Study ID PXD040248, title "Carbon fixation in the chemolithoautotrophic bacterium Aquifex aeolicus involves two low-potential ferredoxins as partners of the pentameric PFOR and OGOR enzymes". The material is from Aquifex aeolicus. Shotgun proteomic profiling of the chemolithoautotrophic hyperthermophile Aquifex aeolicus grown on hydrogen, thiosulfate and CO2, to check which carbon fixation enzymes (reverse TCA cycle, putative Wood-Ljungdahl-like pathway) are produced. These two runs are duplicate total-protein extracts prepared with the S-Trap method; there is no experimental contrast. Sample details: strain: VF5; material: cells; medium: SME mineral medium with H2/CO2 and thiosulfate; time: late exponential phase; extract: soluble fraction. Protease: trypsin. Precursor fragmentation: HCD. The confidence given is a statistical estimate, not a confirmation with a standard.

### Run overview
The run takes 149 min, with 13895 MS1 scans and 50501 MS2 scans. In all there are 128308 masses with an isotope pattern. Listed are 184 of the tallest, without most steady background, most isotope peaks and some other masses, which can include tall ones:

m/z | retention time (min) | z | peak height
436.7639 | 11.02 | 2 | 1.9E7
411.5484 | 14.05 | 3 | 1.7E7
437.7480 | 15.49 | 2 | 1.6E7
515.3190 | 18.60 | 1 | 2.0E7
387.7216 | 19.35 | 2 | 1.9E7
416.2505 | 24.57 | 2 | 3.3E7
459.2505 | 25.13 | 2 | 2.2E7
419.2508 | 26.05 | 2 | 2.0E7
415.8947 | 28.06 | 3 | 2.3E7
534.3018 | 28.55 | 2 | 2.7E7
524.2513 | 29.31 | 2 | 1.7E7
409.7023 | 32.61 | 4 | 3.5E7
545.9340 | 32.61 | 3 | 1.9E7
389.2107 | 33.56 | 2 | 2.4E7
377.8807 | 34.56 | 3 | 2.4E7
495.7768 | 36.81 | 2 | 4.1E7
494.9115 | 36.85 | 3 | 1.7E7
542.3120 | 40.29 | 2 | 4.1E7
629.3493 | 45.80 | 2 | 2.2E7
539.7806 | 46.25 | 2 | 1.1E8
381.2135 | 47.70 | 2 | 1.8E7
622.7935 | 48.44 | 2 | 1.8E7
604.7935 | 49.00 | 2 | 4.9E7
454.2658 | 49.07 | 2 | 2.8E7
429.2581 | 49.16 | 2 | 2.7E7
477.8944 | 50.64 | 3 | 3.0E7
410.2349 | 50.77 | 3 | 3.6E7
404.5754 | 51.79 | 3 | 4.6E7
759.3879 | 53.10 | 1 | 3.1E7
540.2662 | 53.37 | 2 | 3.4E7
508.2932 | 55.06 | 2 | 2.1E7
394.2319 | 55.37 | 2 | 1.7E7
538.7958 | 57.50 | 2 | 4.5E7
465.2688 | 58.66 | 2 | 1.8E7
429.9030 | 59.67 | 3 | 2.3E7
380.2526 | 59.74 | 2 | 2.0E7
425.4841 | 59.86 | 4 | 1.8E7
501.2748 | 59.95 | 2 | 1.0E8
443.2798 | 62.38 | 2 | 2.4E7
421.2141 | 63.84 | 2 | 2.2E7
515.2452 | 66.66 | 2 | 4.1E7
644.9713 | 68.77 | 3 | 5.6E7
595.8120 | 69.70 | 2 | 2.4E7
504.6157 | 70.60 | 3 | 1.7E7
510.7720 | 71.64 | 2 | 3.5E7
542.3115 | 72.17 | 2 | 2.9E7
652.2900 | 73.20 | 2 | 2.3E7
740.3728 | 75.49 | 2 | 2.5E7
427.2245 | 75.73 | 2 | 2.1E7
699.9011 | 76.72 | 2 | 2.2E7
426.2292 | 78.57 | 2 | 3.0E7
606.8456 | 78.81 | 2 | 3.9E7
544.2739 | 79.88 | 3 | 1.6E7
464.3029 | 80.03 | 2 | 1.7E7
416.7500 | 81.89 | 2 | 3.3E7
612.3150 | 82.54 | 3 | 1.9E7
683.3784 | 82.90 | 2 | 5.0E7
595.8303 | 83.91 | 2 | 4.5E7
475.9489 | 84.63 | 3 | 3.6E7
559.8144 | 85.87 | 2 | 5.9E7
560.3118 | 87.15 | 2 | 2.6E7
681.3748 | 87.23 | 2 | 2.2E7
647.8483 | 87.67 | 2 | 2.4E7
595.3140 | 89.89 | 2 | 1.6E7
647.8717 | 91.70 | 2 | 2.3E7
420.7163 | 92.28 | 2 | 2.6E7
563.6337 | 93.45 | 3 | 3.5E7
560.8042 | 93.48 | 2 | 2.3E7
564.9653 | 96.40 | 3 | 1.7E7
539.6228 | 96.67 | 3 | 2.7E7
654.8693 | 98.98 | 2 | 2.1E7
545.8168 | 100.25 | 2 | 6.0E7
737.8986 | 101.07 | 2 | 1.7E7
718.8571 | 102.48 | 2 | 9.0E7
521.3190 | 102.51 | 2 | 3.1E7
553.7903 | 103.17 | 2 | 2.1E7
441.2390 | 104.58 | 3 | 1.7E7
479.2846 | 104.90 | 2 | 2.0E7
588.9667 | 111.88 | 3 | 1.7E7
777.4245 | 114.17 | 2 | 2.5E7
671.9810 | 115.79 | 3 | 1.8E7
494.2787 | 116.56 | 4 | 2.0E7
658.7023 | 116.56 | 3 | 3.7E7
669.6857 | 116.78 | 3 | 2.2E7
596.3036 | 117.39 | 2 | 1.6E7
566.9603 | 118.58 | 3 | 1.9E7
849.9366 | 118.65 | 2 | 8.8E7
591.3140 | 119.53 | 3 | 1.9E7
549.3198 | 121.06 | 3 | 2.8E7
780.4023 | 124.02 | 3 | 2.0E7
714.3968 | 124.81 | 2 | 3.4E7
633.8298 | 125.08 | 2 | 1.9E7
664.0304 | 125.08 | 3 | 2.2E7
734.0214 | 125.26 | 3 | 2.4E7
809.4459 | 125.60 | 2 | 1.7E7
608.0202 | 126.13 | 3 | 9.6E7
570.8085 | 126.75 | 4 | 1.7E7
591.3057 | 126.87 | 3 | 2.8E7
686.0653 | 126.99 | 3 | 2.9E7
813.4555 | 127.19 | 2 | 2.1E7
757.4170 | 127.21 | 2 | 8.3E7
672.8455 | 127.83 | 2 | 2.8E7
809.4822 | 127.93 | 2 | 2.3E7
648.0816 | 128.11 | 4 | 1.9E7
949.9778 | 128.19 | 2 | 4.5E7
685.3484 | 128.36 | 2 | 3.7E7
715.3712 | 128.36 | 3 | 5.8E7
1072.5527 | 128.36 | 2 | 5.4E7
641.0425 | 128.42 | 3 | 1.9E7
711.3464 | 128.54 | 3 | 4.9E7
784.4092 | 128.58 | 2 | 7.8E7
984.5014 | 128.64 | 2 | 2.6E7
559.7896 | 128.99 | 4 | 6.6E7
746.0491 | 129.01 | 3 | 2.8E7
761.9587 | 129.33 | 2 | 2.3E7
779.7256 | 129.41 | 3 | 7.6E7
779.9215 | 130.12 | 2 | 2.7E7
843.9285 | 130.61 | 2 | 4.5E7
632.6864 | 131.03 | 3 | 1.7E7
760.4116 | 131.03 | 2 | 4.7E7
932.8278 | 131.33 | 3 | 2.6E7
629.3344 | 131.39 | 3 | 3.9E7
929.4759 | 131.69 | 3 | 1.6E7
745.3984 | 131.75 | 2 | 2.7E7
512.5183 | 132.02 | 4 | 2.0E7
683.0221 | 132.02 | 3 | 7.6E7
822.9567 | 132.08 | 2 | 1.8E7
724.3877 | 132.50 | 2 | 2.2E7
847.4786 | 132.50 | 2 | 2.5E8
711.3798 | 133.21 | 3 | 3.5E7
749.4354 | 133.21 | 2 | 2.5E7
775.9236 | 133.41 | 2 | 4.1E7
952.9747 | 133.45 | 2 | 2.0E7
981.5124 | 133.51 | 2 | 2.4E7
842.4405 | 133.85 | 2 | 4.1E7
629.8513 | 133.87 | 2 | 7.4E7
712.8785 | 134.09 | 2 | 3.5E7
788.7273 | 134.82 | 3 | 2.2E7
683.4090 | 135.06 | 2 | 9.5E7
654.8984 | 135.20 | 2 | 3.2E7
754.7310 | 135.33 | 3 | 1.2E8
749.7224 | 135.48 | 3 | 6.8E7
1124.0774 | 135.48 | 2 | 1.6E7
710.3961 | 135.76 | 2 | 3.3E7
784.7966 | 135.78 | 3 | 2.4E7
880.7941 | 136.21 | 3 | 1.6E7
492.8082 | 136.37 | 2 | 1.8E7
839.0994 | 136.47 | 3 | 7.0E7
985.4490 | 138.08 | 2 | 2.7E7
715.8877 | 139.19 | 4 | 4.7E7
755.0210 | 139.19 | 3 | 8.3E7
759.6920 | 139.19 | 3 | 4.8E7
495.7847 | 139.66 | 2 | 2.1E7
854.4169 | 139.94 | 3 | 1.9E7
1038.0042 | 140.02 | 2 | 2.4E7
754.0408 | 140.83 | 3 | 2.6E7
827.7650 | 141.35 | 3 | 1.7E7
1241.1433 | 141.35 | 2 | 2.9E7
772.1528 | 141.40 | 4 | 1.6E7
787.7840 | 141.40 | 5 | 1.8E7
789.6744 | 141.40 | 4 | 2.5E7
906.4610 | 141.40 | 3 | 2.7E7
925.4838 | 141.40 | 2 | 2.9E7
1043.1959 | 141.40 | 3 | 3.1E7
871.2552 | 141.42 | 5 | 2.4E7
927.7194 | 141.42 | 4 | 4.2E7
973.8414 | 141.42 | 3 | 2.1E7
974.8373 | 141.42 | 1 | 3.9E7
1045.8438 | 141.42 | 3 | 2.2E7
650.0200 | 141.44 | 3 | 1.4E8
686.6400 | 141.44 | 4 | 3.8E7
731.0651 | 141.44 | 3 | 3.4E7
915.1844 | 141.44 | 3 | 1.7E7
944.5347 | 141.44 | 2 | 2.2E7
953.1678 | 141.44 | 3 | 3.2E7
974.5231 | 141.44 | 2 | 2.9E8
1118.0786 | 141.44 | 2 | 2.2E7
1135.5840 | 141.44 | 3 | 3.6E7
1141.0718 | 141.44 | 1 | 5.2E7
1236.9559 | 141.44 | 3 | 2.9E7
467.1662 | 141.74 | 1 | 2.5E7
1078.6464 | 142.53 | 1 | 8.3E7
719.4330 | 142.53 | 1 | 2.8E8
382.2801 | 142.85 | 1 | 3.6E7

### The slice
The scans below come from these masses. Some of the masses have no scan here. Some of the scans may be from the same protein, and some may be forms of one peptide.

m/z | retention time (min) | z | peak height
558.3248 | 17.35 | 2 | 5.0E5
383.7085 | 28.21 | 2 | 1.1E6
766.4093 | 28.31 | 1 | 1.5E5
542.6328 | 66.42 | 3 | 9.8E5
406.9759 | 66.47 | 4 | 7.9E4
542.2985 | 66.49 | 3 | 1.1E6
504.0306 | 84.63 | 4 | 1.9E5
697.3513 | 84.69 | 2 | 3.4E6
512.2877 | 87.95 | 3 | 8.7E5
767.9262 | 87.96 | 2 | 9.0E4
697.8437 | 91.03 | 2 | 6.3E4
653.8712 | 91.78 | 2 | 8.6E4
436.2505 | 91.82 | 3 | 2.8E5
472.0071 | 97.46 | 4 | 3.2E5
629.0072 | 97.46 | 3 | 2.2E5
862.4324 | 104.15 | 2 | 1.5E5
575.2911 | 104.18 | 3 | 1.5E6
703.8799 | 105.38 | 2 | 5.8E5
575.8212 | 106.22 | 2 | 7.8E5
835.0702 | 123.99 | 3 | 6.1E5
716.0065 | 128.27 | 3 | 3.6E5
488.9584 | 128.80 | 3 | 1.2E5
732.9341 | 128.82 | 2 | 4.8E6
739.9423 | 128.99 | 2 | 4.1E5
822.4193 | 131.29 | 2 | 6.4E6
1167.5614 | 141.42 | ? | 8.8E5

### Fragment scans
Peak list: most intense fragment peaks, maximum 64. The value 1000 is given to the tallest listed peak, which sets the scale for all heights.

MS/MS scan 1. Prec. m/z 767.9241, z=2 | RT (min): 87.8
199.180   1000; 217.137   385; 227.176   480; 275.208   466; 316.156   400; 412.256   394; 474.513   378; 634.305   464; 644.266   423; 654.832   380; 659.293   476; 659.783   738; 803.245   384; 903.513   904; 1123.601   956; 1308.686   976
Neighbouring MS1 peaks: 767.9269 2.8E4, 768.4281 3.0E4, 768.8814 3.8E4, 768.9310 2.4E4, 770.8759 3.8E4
Ions assigned: 275.208 y2+, 903.513 y8+, 1123.601 y10+, 1308.686 y12+, 227.176 b2+, 412.256 b4+, 199.180 a2+
Likeliest peptide: LLGQGYSVEEALKK [probable]
Source protein: Glycerol-3-phosphate dehydrogenase [NAD(P)+] (gpsA, O67555)

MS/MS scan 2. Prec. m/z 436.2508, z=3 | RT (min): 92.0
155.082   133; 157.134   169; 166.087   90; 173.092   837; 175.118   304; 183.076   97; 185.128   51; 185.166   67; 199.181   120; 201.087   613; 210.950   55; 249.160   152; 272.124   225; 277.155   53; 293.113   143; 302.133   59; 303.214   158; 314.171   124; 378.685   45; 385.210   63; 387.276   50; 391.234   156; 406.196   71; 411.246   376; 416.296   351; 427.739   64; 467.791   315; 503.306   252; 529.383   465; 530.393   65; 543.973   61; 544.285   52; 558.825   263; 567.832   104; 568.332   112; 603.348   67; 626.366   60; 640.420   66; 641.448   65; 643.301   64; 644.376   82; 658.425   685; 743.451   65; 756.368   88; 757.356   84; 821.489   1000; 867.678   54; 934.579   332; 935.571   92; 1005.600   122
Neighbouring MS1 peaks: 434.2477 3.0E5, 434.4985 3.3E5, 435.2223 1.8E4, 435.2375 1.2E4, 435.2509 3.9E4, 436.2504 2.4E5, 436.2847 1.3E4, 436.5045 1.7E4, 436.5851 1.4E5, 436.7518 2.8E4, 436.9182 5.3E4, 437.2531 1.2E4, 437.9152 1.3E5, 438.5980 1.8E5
Ions assigned: 175.118 y1+, 303.214 y2+, 416.296 y3+, 529.383 y4+, 658.425 y5+, 821.489 y6+, 411.246 y6++, 934.579 y7+, 467.791 y7++, 1005.600 y8+, 503.306 y8++, 567.832 y9++, 603.348 y10++, 173.092 b2+, 302.133 b3+, 640.420 y5-H2O+, 558.825 y9-H2O++, 155.082 b2-H2O+, 157.134 internal AL-CO, 183.076 internal AE-H2O, 185.128 internal AL, 201.087 internal AE, 249.160 internal LY-CO, 272.124 internal AEA, 277.155 internal LY, 293.113 internal YE, 314.171 internal EAL, 385.210 internal AEAL, 406.196 internal LYE, 568.332 y9++ M+1
Likeliest peptide: TAEALYEIIKR [confident]
Source protein: Glycerol-3-phosphate dehydrogenase [NAD(P)+] (gpsA, O67555)

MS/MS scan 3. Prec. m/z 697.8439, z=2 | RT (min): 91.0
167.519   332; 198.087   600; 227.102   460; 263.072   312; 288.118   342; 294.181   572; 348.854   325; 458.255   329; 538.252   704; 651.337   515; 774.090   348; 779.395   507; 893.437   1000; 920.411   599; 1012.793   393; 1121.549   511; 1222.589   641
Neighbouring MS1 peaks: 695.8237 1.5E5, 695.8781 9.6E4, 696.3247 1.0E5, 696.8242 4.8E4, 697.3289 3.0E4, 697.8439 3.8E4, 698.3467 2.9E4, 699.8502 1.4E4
Ions assigned: 294.181 y2+, 538.252 y4+, 651.337 y5+, 779.395 y6+, 893.437 y7+, 1121.549 y9+, 1222.589 y10+
Likeliest peptide: ATTDLNQIN(deam)EFK [probable]
Source protein: Glycerol-3-phosphate dehydrogenase [NAD(P)+] (gpsA, O67555)

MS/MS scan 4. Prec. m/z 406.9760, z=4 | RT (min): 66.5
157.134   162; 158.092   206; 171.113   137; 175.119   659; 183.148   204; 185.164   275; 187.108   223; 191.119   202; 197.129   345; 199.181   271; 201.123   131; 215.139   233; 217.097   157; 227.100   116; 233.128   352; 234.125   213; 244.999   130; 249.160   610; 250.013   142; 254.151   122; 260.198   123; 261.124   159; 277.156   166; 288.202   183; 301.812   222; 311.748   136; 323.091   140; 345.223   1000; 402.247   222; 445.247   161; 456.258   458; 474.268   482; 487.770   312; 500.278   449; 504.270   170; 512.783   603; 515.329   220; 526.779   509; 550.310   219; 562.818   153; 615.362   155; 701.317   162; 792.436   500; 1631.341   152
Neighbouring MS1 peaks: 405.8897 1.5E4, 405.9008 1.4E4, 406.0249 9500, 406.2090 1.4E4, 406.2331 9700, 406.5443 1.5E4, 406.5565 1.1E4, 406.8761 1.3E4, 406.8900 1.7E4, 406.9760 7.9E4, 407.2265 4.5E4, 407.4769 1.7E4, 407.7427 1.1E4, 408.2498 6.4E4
Ions assigned: 175.119 y1+, 288.202 y2+, 345.223 y3+, 474.268 y4+, 792.436 b7+, 445.247 b8++, 526.779 b9++, 158.092 y1-NH3+, 456.258 y4-H2O+
Likeliest peptide: KINEGIHPYVEGIR [confident]
Source protein: Glycerol-3-phosphate dehydrogenase [NAD(P)+] (gpsA, O67555)

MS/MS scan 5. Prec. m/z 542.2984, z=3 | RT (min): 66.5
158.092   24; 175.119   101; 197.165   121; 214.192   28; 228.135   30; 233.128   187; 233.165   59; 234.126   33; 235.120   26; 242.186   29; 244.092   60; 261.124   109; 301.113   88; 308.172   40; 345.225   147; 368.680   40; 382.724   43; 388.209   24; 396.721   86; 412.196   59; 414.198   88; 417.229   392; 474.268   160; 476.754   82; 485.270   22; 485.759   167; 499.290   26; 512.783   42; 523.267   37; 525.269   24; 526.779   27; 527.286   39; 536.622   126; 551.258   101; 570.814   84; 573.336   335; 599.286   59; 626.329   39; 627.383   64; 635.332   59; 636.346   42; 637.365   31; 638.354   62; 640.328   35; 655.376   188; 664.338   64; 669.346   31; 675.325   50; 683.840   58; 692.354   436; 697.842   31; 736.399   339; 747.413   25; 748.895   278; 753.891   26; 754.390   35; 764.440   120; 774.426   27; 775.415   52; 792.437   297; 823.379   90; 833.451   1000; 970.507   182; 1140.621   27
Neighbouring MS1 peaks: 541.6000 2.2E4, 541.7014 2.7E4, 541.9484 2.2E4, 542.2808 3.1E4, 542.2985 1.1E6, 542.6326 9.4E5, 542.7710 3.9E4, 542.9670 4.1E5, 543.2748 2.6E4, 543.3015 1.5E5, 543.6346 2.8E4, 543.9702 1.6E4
The same neutral mass as scan 4, at another charge and at about the same time. The peaks in common include scan 4's b7+, b9++, y1+, y3+ and y4+.
Ions assigned: 175.119 y1+, 345.225 y3+, 474.268 y4+, 573.336 y5+, 736.399 y6+, 833.451 y7+, 417.229 y7++, 970.507 y8+, 485.759 y8++, 1140.621 y10+, 570.814 y10++, 635.332 y11++, 692.354 y12++, 748.895 y13++, 242.186 b2+, 485.270 b4+, 655.376 b6+, 792.437 b7+, 396.721 b7++, 526.779 b9++, 669.346 b12++, 158.092 y1-NH3+, 476.754 y8-H2O++, 626.329 y11-H2O++, 683.840 y12-NH3++, 525.269 b5-NH3+, 637.365 b6-H2O+, 638.354 b6-NH3+, 774.426 b7-H2O+, 775.415 b7-NH3+, 388.209 b7-NH3++, 214.192 a2+, 627.383 a6+, 764.440 a7+, 536.622 p-NH3+++, 228.135 internal IN, 233.128 internal PY-CO, 235.120 internal HP, 244.092 internal NE, 261.124 internal PY, 301.113 internal NEG, 308.172 internal GIH, 414.198 internal INEG
Likeliest peptide: KINEGIHPYVEGIR [confident]
Source protein: Glycerol-3-phosphate dehydrogenase [NAD(P)+] (gpsA, O67555)

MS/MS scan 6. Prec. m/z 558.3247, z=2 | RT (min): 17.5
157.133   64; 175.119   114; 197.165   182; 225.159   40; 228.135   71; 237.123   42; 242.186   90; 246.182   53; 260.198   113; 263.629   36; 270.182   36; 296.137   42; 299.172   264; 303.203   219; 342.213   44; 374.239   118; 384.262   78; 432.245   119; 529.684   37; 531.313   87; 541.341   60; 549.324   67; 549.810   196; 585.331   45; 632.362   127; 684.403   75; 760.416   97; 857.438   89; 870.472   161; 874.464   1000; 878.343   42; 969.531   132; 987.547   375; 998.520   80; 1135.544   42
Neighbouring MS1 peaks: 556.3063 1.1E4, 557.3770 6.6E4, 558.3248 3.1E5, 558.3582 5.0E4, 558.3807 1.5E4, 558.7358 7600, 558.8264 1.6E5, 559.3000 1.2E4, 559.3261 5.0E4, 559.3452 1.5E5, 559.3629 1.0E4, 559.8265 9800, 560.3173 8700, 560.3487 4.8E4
Ions assigned: 246.182 y2+, 303.203 y3+, 432.245 y4+, 531.313 y5+, 632.362 y6+, 760.416 y7+, 874.464 y8+, 987.547 y9+, 242.186 b2+, 585.331 b5+, 684.403 b6+, 870.472 b8+, 969.531 b9+, 857.438 y8-NH3+, 225.159 b2-NH3+, 549.324 p-H2O++, 549.810 p-NH3++, 228.135 internal IN
Likeliest peptide: KINQTVEGVK [confident]
Source protein: Glycerol-3-phosphate dehydrogenase [NAD(P)+] (gpsA, O67555)

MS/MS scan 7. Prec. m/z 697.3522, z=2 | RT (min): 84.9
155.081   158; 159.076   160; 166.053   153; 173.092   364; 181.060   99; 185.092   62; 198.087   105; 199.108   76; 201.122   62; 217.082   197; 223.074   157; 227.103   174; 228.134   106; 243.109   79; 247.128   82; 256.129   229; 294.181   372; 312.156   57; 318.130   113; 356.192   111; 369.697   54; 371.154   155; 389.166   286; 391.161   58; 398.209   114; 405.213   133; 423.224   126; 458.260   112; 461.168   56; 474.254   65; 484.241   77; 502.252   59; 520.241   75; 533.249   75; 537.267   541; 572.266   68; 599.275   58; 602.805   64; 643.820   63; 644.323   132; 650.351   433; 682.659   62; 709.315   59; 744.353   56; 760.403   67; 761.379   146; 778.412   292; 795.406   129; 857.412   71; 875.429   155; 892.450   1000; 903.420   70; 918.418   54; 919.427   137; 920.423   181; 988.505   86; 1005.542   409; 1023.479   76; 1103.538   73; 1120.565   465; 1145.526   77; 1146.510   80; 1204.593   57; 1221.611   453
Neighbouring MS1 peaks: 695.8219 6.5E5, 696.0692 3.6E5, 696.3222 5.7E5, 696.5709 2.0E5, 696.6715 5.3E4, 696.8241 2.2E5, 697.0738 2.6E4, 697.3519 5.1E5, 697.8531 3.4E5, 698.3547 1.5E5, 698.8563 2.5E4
Compared with scan 3, this peptide measures about 0.98 Da lighter. Shared peaks include scan 3's y2+. Shifted by that mass: that scan's y4+ to 537.267, y5+ to 650.351, y6+ to 778.412, y7+ to 892.450, y9+ to 1120.565.
Ions assigned: 294.181 y2+, 423.224 y3+, 537.267 y4+, 650.351 y5+, 778.412 y6+, 892.450 y7+, 1005.542 y8+, 1120.565 y9+, 1221.611 y10+, 173.092 b2+, 389.166 b4+, 502.252 b5+, 744.353 b7+, 405.213 y3-H2O+, 520.241 y4-NH3+, 760.403 y6-H2O+, 761.379 y6-NH3+, 875.429 y7-NH3+, 988.505 y8-NH3+, 1103.538 y9-NH3+, 1204.593 y10-NH3+, 155.081 b2-H2O+, 256.129 b3-H2O+, 371.154 b4-H2O+, 484.241 b5-H2O+, 599.275 b6-NH3+, 474.254 a5+, 217.082 internal TD, 228.134 internal LN, 243.109 internal NQ, 318.130 internal TTD, 356.192 internal LNQ, 391.161 internal NEF
Likeliest peptide: ATTDLNQINEFK [confident]
Source protein: Glycerol-3-phosphate dehydrogenase [NAD(P)+] (gpsA, O67555)

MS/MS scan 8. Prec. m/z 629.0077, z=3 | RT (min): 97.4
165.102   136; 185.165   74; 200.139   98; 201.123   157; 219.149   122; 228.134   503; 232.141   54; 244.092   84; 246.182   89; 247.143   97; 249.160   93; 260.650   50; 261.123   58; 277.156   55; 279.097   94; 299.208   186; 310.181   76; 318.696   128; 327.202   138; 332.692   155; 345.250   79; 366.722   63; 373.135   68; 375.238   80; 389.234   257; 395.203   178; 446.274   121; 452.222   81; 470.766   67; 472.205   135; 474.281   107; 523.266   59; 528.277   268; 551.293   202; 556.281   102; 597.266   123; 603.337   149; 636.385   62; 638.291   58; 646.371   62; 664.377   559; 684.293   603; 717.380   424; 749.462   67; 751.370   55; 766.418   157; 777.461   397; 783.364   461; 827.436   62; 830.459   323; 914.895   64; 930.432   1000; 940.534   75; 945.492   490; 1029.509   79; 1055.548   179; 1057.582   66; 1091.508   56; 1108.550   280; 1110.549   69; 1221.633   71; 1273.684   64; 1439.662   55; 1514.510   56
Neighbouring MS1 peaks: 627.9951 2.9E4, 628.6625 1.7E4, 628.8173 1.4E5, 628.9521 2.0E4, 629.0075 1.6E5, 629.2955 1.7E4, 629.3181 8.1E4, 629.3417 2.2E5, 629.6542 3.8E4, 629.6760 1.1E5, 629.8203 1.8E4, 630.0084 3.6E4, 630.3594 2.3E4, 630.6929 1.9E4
Ions assigned: 246.182 y2+, 345.250 y3+, 603.337 y5+, 717.380 y6+, 830.459 y7+, 945.492 y8+, 1108.550 y9+, 1221.633 y10+, 452.222 b4+, 551.293 b5+, 664.377 b6+, 332.692 b6++, 777.461 b7+, 389.234 b7++, 940.534 b8+, 470.766 b8++, 1055.548 b9+, 528.277 b9++, 646.371 b6-H2O+, 636.385 a6+, 749.462 a7+, 244.092 internal NE, 249.160 internal LY-CO, 277.156 internal LY, 279.097 internal YD, 373.135 internal NEE, 472.205 internal DINE
Likeliest peptide: KGHEVLLYDINEEVVK [confident]
Source protein: Glycerol-3-phosphate dehydrogenase [NAD(P)+] (gpsA, O67555)
Probable second peptide in the scan: GGLVFVSSDYGR (2+), giving 228.134 b3+, 232.141 y2+, 327.202 b4+, 395.203 y3+, 597.266 y5+, 684.293 y6+, 783.364 y7+, 930.432 y8+

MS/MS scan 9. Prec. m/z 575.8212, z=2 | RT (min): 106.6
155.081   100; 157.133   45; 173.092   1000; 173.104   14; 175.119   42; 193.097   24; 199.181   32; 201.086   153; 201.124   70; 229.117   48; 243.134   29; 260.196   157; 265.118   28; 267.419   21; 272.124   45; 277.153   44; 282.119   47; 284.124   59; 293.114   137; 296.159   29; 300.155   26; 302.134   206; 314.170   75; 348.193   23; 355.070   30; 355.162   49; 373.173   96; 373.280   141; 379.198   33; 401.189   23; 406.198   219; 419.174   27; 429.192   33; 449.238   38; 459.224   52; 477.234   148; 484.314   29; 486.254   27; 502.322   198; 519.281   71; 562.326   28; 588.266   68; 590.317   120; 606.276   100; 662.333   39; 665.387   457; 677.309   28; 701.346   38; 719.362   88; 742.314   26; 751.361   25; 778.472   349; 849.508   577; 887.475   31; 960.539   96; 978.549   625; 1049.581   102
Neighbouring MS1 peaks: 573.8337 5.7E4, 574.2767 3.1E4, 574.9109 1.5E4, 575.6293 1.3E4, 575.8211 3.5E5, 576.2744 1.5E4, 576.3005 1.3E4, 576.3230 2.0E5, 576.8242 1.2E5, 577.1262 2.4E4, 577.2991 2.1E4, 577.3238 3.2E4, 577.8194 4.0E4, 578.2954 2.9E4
Relative to scan 2, this peptide measures about 156.10 Da lighter. The peaks in common include that scan's b2+ and b3+. Moved by the same mass: that scan's y3+ to 260.196 (y2+ here), y4+ to 373.280 (y3+ here), y5+ to 502.322 (y4+ here), y6+ to 665.387 (y5+ here), y7+ to 778.472 (y6+ here).
Ions assigned: 260.196 y2+, 373.280 y3+, 502.322 y4+, 665.387 y5+, 778.472 y6+, 849.508 y7+, 978.549 y8+, 1049.581 y9+, 173.092 b2+, 302.134 b3+, 373.173 b4+, 486.254 b5+, 484.314 y4-H2O+, 960.539 y8-H2O+, 155.081 b2-H2O+, 284.124 b3-H2O+, 355.162 b4-H2O+, 201.086 internal AE, 243.134 internal EI, 265.118 internal YE-CO, 272.124 internal AEA, 277.153 internal LY, 293.114 internal YE, 296.159 internal EAL-H2O, 314.170 internal EAL, 348.193 internal ALY, 406.198 internal LYE, 477.234 internal EALY, 519.281 internal LYEI
Likeliest peptide: TAEALYEIIK [confident]
Source protein: Glycerol-3-phosphate dehydrogenase [NAD(P)+] (gpsA, O67555)

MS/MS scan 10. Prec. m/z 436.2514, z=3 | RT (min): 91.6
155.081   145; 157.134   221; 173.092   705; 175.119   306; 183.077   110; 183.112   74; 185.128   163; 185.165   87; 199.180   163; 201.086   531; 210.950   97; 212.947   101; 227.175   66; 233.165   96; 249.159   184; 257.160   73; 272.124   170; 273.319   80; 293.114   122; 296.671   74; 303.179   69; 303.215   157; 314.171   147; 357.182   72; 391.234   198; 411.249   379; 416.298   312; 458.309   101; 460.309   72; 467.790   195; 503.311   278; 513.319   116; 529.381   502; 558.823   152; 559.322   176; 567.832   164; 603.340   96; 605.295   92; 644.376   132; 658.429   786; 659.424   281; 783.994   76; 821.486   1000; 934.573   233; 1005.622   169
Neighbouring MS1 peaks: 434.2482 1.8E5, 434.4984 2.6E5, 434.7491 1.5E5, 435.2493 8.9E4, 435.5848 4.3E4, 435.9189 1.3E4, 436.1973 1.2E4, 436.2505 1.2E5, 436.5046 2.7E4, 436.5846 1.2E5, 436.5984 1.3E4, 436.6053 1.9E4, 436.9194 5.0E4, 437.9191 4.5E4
The same precursor as scan 2 and at about the same time. The peaks in common include that scan's y6+, y6++, y7+, y7++, y8+, y8++, y9++ and y10++.
Ions assigned: 175.119 y1+, 303.215 y2+, 416.298 y3+, 529.381 y4+, 658.429 y5+, 821.486 y6+, 411.249 y6++, 934.573 y7+, 467.790 y7++, 1005.622 y8+, 503.311 y8++, 567.832 y9++, 603.340 y10++, 173.092 b2+, 558.823 y9-H2O++, 559.322 y9-NH3++, 155.081 b2-H2O+, 157.134 internal AL-CO, 183.077 internal AE-H2O, 185.128 internal AL, 199.180 internal II-CO, 201.086 internal AE, 227.175 internal II, 272.124 internal AEA, 293.114 internal YE, 314.171 internal EAL
Likeliest peptide: TAEALYEIIKR [confident]
Source protein: Glycerol-3-phosphate dehydrogenase [NAD(P)+] (gpsA, O67555)

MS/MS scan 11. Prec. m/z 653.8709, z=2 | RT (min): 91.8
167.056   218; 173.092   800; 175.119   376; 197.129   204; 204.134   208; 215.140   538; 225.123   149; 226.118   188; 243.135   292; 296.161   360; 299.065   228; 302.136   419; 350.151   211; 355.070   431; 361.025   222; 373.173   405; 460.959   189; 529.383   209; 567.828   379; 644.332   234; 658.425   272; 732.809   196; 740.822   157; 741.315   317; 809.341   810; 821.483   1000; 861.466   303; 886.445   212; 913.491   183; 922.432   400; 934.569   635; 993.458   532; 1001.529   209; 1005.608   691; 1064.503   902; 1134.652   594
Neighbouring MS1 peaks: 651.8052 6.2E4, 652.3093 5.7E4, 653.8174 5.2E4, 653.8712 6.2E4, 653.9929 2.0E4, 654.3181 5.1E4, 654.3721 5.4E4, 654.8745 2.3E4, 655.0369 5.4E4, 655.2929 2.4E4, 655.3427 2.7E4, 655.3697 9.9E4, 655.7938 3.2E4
Same neutral mass as scan 2, at another charge and at about the same time. The peaks in common include that scan's b3+, y1+, y4+, y5+, y6+, y7+, y8+ and y9++.
Ions assigned: 175.119 y1+, 529.383 y4+, 658.425 y5+, 821.483 y6+, 934.569 y7+, 1005.608 y8+, 1134.652 y9+, 567.828 y9++, 173.092 b2+, 302.136 b3+, 373.173 b4+, 215.140 internal EI-CO, 225.123 internal EI-H2O, 243.135 internal EI
Likeliest peptide: TAEALYEIIKR [confident]
Source protein: Glycerol-3-phosphate dehydrogenase [NAD(P)+] (gpsA, O67555)

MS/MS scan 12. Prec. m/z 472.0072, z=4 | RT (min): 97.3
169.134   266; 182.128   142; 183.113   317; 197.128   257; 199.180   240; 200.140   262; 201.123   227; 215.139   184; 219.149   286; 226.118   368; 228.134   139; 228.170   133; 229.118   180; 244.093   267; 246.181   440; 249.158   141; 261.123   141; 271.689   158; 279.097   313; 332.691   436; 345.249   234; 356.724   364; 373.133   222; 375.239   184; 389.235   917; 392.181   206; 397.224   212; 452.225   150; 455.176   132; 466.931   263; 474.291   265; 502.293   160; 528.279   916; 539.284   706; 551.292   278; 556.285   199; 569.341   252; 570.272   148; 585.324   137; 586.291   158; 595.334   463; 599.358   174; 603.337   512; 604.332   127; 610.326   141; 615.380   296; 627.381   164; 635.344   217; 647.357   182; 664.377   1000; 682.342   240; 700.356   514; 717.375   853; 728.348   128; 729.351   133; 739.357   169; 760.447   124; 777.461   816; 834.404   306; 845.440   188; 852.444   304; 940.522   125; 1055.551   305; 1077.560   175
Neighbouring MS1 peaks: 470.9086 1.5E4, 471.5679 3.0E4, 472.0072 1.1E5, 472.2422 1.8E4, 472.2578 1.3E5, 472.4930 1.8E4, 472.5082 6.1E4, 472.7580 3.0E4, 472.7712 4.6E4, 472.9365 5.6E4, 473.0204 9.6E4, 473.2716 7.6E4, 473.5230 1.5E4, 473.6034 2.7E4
The same neutral mass as scan 8, at another charge and at about the same time. Shared peaks include that scan's b7++, b8+, b9+, b9++, y2+, y3+, y5+ and y6+.
Ions assigned: 246.181 y2+, 345.249 y3+, 474.291 y4+, 603.337 y5+, 717.375 y6+, 452.225 b4+, 551.292 b5+, 664.377 b6+, 332.691 b6++, 777.461 b7+, 389.235 b7++, 940.522 b8+, 1055.551 b9+, 528.279 b9++, 228.170 y2-H2O+, 585.324 y5-H2O+, 700.356 y6-NH3+, 200.140 internal IN-CO, 201.123 internal EV-CO, 228.134 internal IN, 229.118 internal EV, 244.093 internal NE, 279.097 internal YD, 373.133 internal NEE, 392.181 internal LYD
Likeliest peptide: KGHEVLLYDINEEVVK [confident]
Source protein: Glycerol-3-phosphate dehydrogenase [NAD(P)+] (gpsA, O67555)

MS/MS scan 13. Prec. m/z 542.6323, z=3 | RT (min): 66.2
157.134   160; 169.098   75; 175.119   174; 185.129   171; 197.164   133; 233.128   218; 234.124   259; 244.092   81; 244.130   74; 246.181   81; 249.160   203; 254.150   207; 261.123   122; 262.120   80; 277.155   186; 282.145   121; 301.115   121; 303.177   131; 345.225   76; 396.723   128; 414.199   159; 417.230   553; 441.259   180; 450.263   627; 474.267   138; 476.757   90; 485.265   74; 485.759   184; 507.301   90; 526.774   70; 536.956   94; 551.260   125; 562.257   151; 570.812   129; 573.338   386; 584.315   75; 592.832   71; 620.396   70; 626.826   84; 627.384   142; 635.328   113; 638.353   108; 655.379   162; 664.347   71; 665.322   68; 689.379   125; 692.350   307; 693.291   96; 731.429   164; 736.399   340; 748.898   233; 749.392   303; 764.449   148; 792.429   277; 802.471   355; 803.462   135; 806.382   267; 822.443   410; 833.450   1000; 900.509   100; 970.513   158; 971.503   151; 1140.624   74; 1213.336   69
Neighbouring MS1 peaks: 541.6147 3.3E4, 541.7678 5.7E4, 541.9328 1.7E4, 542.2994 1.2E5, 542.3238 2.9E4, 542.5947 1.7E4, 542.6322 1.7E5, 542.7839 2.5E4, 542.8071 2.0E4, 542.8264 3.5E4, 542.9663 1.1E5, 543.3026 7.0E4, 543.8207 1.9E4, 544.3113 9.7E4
Ions assigned: 175.119 y1+, 345.225 y3+, 474.267 y4+, 573.338 y5+, 736.399 y6+, 833.450 y7+, 417.230 y7++, 970.513 y8+, 485.759 y8++, 1140.624 y10+, 570.812 y10++, 635.328 y11++, 692.350 y12++, 748.898 y13++, 485.265 b4+, 655.379 b6+, 792.429 b7+, 396.723 b7++, 526.774 b9++, 476.757 y8-H2O++, 626.826 y11-NH3++, 638.353 b6-NH3+, 627.384 a6+, 233.128 internal PY-CO, 244.092 internal NE, 261.123 internal PY, 301.115 internal NEG, 414.199 internal INEG
Likeliest peptide: KINEGIHPYVEGIR via the M+1 peak [confident]
Source protein: Glycerol-3-phosphate dehydrogenase [NAD(P)+] (gpsA, O67555)

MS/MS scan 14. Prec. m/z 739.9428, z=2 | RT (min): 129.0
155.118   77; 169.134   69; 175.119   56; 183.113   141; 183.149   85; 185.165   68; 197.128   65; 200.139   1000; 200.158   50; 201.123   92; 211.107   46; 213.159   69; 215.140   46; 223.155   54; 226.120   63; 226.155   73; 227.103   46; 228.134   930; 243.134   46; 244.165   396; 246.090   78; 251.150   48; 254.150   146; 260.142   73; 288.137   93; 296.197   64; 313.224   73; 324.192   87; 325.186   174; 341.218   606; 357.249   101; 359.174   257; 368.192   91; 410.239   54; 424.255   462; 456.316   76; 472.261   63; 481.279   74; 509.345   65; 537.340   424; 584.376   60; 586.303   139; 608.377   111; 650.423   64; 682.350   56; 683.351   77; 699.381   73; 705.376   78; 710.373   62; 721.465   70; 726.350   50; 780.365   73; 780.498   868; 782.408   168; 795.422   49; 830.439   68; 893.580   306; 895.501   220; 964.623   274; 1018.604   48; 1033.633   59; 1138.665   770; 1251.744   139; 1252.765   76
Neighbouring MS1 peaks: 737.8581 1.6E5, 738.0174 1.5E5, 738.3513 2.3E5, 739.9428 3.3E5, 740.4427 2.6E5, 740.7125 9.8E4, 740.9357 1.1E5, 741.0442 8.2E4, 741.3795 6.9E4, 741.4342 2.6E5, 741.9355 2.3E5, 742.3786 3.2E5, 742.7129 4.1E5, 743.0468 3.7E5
Ions assigned: 244.165 y2+, 357.249 y3+, 456.316 y4+, 584.376 y5+, 780.498 y7+, 893.580 y8+, 964.623 y9+, 1138.665 y10+, 1251.744 y11+, 228.134 b2+, 341.218 b3+, 586.303 b5+, 699.381 b6+, 895.501 b8+, 226.155 y2-H2O+, 211.107 b2-NH3+, 324.192 b3-NH3+, 200.139 a2+, 313.224 a3+, 169.134 internal PV-CO, 185.165 internal VI-CO, 197.128 internal PV, 213.159 internal VI, 246.090 internal C(pam)A, 260.142 internal IC(pam)-CO, 288.137 internal IC(pam), 325.186 internal PVQ, 359.174 internal IC(pam)A, 424.255 internal PVQV, 472.261 internal LIC(pam)A, 537.340 internal PVQVI
Likeliest peptide: NLIC(pam)ALPVQVIPK [probable]
Source protein: Glycerol-3-phosphate dehydrogenase [NAD(P)+] (gpsA, O67555)

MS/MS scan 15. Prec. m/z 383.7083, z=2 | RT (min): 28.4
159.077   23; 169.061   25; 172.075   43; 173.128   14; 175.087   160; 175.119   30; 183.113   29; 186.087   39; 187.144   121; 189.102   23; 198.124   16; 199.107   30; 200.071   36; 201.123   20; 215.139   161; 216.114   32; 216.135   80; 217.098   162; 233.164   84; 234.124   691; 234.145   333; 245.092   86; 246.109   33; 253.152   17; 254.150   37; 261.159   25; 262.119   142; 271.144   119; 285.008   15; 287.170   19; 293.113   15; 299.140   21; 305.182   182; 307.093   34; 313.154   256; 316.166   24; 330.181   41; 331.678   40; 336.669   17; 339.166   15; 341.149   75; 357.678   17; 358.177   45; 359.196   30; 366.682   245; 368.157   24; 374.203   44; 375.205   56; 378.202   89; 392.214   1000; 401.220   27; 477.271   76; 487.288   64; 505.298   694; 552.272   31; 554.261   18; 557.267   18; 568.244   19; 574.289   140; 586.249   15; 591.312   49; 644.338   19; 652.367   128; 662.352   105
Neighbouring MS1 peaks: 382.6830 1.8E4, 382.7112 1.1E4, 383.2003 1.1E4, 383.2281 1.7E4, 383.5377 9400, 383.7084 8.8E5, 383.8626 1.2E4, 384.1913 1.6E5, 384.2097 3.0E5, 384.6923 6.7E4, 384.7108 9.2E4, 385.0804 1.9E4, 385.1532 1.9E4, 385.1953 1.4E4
Ions assigned: 234.145 y2+, 305.182 y3+, 392.214 y4+, 505.298 y5+, 253.152 y5++, 652.367 y6+, 262.119 b2+, 375.205 b3+, 216.135 y2-H2O+, 287.170 y3-H2O+, 374.203 y4-H2O+, 487.288 y5-H2O+, 245.092 b2-NH3+, 358.177 b3-NH3+, 234.124 a2+, 159.077 internal SA, 173.128 internal IS-CO, 183.113 internal IS-H2O, 201.123 internal IS, 233.164 internal FI-CO, 246.109 internal SAS, 261.159 internal FI, 359.196 internal ISAS
Likeliest peptide: NFISASK [confident]
Source protein: Glycerol-3-phosphate dehydrogenase [NAD(P)+] (gpsA, O67555)

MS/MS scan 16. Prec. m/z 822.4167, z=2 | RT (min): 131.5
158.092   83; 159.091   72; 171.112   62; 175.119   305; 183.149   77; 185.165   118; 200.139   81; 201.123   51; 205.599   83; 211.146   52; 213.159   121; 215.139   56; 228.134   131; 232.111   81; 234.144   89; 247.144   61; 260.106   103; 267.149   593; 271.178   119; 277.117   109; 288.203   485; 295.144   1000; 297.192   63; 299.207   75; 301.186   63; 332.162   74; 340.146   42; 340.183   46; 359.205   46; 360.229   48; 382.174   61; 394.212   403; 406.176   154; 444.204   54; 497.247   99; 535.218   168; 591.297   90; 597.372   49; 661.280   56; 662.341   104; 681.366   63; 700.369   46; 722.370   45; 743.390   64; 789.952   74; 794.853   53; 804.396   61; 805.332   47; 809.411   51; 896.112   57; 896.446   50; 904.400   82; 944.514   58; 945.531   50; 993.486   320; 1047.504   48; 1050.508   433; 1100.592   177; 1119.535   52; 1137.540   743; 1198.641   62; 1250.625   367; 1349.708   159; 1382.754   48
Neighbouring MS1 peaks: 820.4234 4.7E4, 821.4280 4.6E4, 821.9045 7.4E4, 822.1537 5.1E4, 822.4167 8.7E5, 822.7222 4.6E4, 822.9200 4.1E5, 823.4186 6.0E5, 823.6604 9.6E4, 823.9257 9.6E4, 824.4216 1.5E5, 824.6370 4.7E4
Ions assigned: 234.144 y2+, 591.297 y5+, 662.341 y6+, 993.486 y9+, 497.247 y9++, 1050.508 y10+, 1137.540 y11+, 1250.625 y12+, 295.144 b2+, 394.212 b3+, 1119.535 y11-H2O+, 267.149 a2+, 185.165 internal VL-CO, 201.123 internal LS, 213.159 internal VL, 247.144 internal FV, 332.162 internal PSF, 360.229 internal FVL, 661.280 internal PSFAEE
Likeliest peptide: FFVLSGPSFAEEVSK [confident]
Source protein: Glycerol-3-phosphate dehydrogenase [NAD(P)+] (gpsA, O67555)

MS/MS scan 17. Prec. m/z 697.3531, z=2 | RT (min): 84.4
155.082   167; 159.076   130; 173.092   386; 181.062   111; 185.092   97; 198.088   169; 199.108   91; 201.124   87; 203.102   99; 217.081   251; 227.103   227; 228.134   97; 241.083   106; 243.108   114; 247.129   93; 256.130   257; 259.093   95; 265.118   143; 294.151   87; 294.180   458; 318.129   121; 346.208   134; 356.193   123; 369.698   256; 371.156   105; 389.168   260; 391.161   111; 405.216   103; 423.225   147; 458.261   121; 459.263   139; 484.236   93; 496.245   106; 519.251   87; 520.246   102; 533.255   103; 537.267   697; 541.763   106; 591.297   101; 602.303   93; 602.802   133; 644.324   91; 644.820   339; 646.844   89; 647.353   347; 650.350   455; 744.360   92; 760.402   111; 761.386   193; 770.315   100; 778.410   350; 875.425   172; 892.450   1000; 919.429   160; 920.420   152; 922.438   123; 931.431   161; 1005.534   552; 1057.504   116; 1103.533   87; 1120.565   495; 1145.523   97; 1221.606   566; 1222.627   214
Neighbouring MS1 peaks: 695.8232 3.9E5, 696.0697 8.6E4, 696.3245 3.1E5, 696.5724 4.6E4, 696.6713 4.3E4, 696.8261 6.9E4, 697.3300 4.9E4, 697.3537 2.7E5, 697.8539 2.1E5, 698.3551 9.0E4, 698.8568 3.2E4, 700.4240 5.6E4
Same precursor as scan 7 and at about the same time. The peaks in common include that scan's y3+, y4+, y5+, y6+, y7+, y8+, y9+ and y10+.
Ions assigned: 294.180 y2+, 423.225 y3+, 537.267 y4+, 650.350 y5+, 778.410 y6+, 892.450 y7+, 1005.534 y8+, 1120.565 y9+, 1221.606 y10+, 173.092 b2+, 389.168 b4+, 744.360 b7+, 405.216 y3-H2O+, 519.251 y4-H2O+, 520.246 y4-NH3+, 760.402 y6-H2O+, 761.386 y6-NH3+, 875.425 y7-NH3+, 1103.533 y9-NH3+, 602.303 y10-H2O++, 602.802 y10-NH3++, 155.082 b2-H2O+, 256.130 b3-H2O+, 371.156 b4-H2O+, 484.236 b5-H2O+, 185.092 internal TT-H2O, 203.102 internal TT, 217.081 internal TD, 228.134 internal LN, 243.108 internal NQ, 318.129 internal TTD, 356.193 internal LNQ, 391.161 internal NEF
Likeliest peptide: ATTDLNQINEFK [confident]
Source protein: Glycerol-3-phosphate dehydrogenase [NAD(P)+] (gpsA, O67555)

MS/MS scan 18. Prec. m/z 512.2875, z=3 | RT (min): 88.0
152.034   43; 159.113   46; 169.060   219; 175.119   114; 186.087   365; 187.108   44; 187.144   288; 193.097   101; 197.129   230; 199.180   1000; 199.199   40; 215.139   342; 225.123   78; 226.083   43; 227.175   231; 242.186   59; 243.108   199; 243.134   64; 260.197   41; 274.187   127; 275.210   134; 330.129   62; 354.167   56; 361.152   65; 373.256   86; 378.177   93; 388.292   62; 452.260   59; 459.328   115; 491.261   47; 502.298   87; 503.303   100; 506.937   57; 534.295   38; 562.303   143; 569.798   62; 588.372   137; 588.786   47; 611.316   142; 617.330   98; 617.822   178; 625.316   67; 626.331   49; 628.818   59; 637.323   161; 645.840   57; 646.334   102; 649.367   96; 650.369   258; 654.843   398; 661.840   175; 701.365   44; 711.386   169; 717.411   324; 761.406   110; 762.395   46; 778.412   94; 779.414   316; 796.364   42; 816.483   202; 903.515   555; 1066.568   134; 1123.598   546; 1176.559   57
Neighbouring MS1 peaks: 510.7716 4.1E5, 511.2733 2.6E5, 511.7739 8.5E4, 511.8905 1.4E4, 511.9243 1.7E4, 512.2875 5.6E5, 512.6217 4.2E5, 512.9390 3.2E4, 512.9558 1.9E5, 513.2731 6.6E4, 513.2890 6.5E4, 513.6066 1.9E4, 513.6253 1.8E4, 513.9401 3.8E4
Same neutral mass as scan 1, at another charge and at about the same time. The peaks in common include that scan's b2+, y2+, y8+ and y10+.
Ions assigned: 275.210 y2+, 388.292 y3+, 459.328 y4+, 588.372 y5+, 717.411 y6+, 816.483 y7+, 903.515 y8+, 452.260 y8++, 1066.568 y9+, 1123.598 y10+, 562.303 y10++, 626.331 y11++, 654.843 y12++, 711.386 y13++, 227.175 b2+, 617.330 y11-H2O++, 617.822 y11-NH3++, 645.840 y12-H2O++, 646.334 y12-NH3++, 701.365 b7-H2O+, 199.180 a2+, 159.113 internal SV-CO, 186.087 internal GQ, 187.108 internal SV, 242.186 internal LK, 243.108 internal GQG, 330.129 internal EEA
Likeliest peptide: LLGQGYSVEEALKK [confident]
Source protein: Glycerol-3-phosphate dehydrogenase [NAD(P)+] (gpsA, O67555)
Probable second peptide in the scan: EIEFEVVR (2+), giving 175.119 y1+, 243.134 b2+, 274.187 y2+, 373.256 y3+, 502.298 y4+, 649.367 y5+, 778.412 y6+

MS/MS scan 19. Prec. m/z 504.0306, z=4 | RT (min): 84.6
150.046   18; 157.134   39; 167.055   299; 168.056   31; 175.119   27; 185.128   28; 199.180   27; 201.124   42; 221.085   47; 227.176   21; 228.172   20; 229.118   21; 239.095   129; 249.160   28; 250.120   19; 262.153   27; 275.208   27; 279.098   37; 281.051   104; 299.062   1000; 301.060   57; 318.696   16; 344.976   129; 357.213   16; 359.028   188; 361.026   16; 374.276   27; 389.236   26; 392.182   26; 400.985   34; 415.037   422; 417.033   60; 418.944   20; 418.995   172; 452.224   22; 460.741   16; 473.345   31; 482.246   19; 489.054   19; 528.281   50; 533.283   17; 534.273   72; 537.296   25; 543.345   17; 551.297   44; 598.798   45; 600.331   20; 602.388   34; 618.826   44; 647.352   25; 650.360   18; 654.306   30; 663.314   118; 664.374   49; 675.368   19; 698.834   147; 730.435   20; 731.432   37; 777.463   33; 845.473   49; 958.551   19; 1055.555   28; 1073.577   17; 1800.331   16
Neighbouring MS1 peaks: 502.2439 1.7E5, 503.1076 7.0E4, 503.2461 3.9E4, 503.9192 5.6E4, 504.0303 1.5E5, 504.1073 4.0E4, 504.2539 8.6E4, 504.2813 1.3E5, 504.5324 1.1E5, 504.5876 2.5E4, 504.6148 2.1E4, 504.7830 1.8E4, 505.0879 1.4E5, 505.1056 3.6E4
Against scan 8, the neutral mass is about 128.09 Da heavier. The peaks in common include that scan's b4+, b5+, b6+, b7+, b7++, b9+ and b9++. Shifted by that mass: scan 8's y2+ to 374.276 (y3+ here), y3+ to 473.345 (y4+ here), y5+ to 731.432 (y6+ here), y6+ to 845.473 (y7+ here), y7+ to 958.551 (y8+ here).
Ions assigned: 275.208 y2+, 374.276 y3+, 473.345 y4+, 602.388 y5+, 731.432 y6+, 845.473 y7+, 958.551 y8+, 1073.577 y9+, 537.296 y9++, 618.826 y10++, 675.368 y11++, 452.224 b4+, 551.297 b5+, 664.374 b6+, 777.463 b7+, 389.236 b7++, 1055.555 b9+, 528.281 b9++, 357.213 y6-H2O++, 533.283 b5-H2O+, 534.273 b5-NH3+, 647.352 b6-NH3+
Likeliest peptide: KGHEVLLYDINEEVVKK [confident]
Source protein: Glycerol-3-phosphate dehydrogenase [NAD(P)+] (gpsA, O67555)

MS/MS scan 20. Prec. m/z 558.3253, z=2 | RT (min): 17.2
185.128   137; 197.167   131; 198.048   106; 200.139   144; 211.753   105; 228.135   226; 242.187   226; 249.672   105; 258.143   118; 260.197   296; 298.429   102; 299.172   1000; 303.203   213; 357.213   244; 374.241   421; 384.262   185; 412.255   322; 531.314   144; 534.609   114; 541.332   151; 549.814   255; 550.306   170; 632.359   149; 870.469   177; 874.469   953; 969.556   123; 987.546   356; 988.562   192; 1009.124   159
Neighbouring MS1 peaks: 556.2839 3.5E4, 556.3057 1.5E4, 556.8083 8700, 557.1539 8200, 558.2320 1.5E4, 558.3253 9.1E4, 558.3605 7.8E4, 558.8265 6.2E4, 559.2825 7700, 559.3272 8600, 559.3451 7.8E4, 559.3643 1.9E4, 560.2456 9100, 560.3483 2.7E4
Same precursor as scan 6 and at about the same time. Shared peaks include that scan's b2+, b8+, y3+, y5+, y6+, y8+ and y9+.
Ions assigned: 303.203 y3+, 531.314 y5+, 632.359 y6+, 874.469 y8+, 987.546 y9+, 242.187 b2+, 870.469 b8+, 549.814 p-NH3++
Likeliest peptide: KINQTVEGVK [confident]
Source protein: Glycerol-3-phosphate dehydrogenase [NAD(P)+] (gpsA, O67555)

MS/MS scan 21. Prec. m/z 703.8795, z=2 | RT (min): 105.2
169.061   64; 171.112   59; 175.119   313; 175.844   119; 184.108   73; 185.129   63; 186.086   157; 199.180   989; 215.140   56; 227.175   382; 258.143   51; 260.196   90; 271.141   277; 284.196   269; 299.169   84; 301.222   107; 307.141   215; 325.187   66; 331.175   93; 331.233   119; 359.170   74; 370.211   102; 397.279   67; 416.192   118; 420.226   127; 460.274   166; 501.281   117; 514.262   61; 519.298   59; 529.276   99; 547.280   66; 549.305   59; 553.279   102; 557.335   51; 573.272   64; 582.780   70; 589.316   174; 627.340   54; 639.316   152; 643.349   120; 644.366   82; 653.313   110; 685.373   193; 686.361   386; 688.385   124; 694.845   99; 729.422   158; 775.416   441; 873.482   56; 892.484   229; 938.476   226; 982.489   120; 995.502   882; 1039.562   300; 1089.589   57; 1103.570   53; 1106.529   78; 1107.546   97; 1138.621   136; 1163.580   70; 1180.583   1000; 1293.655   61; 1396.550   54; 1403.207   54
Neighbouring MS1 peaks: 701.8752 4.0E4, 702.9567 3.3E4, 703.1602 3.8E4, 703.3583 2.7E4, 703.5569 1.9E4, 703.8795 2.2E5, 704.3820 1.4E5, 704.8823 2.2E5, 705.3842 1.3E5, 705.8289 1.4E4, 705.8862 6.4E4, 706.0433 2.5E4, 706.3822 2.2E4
Compared with scan 1, the neutral mass is about 128.09 Da lighter. Shared peaks include scan 1's b2+. Moved by the same mass: that scan's y8+ to 775.416 (y7+ here), y10+ to 995.502 (y9+ here), y12+ to 1180.583 (y11+ here).
Ions assigned: 260.196 y2+, 331.233 y3+, 460.274 y4+, 589.316 y5+, 688.385 y6+, 775.416 y7+, 938.476 y8+, 995.502 y9+, 1180.583 y11+, 1293.655 y12+, 227.175 b2+, 284.196 b3+, 1106.529 y10-NH3+, 553.279 y10-H2O++, 199.180 a2+, 171.112 internal LG, 185.129 internal AL, 186.086 internal GQ, 299.169 internal LGQ
Likeliest peptide: LLGQGYSVEEALK [confident]
Source protein: Glycerol-3-phosphate dehydrogenase [NAD(P)+] (gpsA, O67555)

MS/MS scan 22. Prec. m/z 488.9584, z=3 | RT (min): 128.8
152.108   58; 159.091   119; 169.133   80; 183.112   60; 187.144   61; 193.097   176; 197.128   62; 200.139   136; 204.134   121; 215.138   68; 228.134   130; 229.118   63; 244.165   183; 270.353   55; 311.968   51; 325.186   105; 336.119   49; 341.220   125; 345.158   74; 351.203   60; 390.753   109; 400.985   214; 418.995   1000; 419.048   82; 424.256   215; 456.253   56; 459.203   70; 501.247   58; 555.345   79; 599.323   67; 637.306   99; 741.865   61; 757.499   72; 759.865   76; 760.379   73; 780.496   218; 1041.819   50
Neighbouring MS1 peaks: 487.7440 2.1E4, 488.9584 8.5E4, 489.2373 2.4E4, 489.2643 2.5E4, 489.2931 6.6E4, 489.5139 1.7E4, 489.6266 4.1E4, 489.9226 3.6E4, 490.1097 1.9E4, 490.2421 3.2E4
Relative to scan 14, this peptide measures about 14.02 Da lighter. Shared peaks include that scan's b2+, b3+, y2+ and y7+.
Ions assigned: 244.165 y2+, 780.496 y7+, 390.753 y7++, 228.134 b2+, 341.220 b3+, 501.247 b4+, 200.139 a2+, 325.186 internal PVQ, 345.158 internal IC(cam)A, 424.256 internal PVQV
Likeliest peptide: NLIC(cam)ALPVQVIPK [probable]
Source protein: Glycerol-3-phosphate dehydrogenase [NAD(P)+] (gpsA, O67555)

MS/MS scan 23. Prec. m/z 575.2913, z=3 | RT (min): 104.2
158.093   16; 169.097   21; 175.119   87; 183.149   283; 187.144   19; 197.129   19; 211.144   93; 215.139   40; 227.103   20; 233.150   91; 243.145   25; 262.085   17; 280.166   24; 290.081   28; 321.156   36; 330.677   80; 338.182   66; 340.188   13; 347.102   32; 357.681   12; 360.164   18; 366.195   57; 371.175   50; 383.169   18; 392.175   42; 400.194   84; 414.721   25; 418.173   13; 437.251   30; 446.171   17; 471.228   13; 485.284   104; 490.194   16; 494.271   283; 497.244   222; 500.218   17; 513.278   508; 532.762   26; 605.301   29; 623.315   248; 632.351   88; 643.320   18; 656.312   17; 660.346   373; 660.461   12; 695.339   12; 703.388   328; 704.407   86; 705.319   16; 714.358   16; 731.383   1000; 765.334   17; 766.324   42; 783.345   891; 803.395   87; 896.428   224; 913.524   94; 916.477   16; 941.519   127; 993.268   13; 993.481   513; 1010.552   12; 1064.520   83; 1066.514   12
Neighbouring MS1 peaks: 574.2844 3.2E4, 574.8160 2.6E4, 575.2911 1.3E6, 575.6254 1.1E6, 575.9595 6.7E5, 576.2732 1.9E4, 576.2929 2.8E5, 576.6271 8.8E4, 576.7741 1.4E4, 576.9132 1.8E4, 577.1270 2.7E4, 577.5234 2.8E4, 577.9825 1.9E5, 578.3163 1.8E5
Ions assigned: 175.119 y1+, 338.182 y2+, 437.251 y3+, 494.271 y4+, 623.315 y5+, 783.345 y6+, 392.175 y6++, 896.428 y7+, 993.481 y8+, 497.244 y8++, 1064.520 y9+, 532.762 y9++, 400.194 b3+, 513.278 b4+, 660.346 b5+, 330.677 b5++, 731.383 b6+, 366.195 b6++, 414.721 b7++, 941.519 b8+, 158.093 y1-NH3+, 321.156 y2-NH3+, 605.301 y5-H2O+, 765.334 y6-H2O+, 766.324 y6-NH3+, 383.169 b3-NH3+, 643.320 b5-NH3+, 714.358 b6-NH3+, 357.681 b6-NH3++, 485.284 a4+, 632.351 a5+, 703.388 a6+, 913.524 a8+, 169.097 internal AP, 183.149 internal PI-CO, 211.144 internal PI, 262.085 internal C(cam)E-CO, 290.081 internal C(cam)E, 347.102 internal C(cam)EG, 371.175 internal PIC(cam), 446.171 internal C(cam)EGV, 500.218 internal PIC(cam)E
Likeliest peptide: RENIFAPIC(cam)EGVYR [confident]
Source protein: Glycerol-3-phosphate dehydrogenase [NAD(P)+] (gpsA, O67555)

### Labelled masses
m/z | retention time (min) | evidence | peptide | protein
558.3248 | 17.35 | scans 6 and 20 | KINQTVEGVK | gpsA
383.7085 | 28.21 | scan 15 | NFISASK | gpsA
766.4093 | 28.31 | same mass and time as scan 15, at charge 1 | NFISASK | gpsA
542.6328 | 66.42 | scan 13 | KINEGIHPYVEGIR via the M+1 peak | gpsA
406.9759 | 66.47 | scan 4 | KINEGIHPYVEGIR | gpsA
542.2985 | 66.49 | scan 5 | KINEGIHPYVEGIR | gpsA
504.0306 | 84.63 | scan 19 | KGHEVLLYDINEEVVKK | gpsA
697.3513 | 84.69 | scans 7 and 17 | ATTDLNQINEFK | gpsA
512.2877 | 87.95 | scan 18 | LLGQGYSVEEALKK | gpsA
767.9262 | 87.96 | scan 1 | LLGQGYSVEEALKK | gpsA
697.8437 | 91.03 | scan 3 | ATTDLNQIN(deam)EFK | gpsA
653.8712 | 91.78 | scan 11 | TAEALYEIIKR | gpsA
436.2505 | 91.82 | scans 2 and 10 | TAEALYEIIKR | gpsA
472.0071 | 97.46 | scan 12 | KGHEVLLYDINEEVVK | gpsA
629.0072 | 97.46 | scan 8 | KGHEVLLYDINEEVVK | gpsA
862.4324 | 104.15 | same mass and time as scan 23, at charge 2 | RENIFAPIC(cam)EGVYR | gpsA
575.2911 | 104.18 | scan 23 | RENIFAPIC(cam)EGVYR | gpsA
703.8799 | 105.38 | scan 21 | LLGQGYSVEEALK | gpsA
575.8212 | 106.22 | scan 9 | TAEALYEIIK | gpsA
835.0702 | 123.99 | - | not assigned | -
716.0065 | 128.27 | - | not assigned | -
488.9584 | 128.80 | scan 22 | NLIC(cam)ALPVQVIPK | gpsA
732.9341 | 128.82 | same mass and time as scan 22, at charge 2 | NLIC(cam)ALPVQVIPK | gpsA
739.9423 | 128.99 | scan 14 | NLIC(pam)ALPVQVIPK | gpsA
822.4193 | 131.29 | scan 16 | FFVLSGPSFAEEVSK | gpsA
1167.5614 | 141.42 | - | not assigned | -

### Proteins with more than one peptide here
- Scans 1, 2, 3, 4, 5, 6, 7, 8, 9, 10, 11, 12, 13, 14, 15, 16, 17, 18, 19, 20, 21, 22 and 23: 13 peptides of Glycerol-3-phosphate dehydrogenase [NAD(P)+] (gpsA, O67555). These scans cover residues 23-52, 58-82, 93-99, 122-136 and 253-299 of its 324 residues.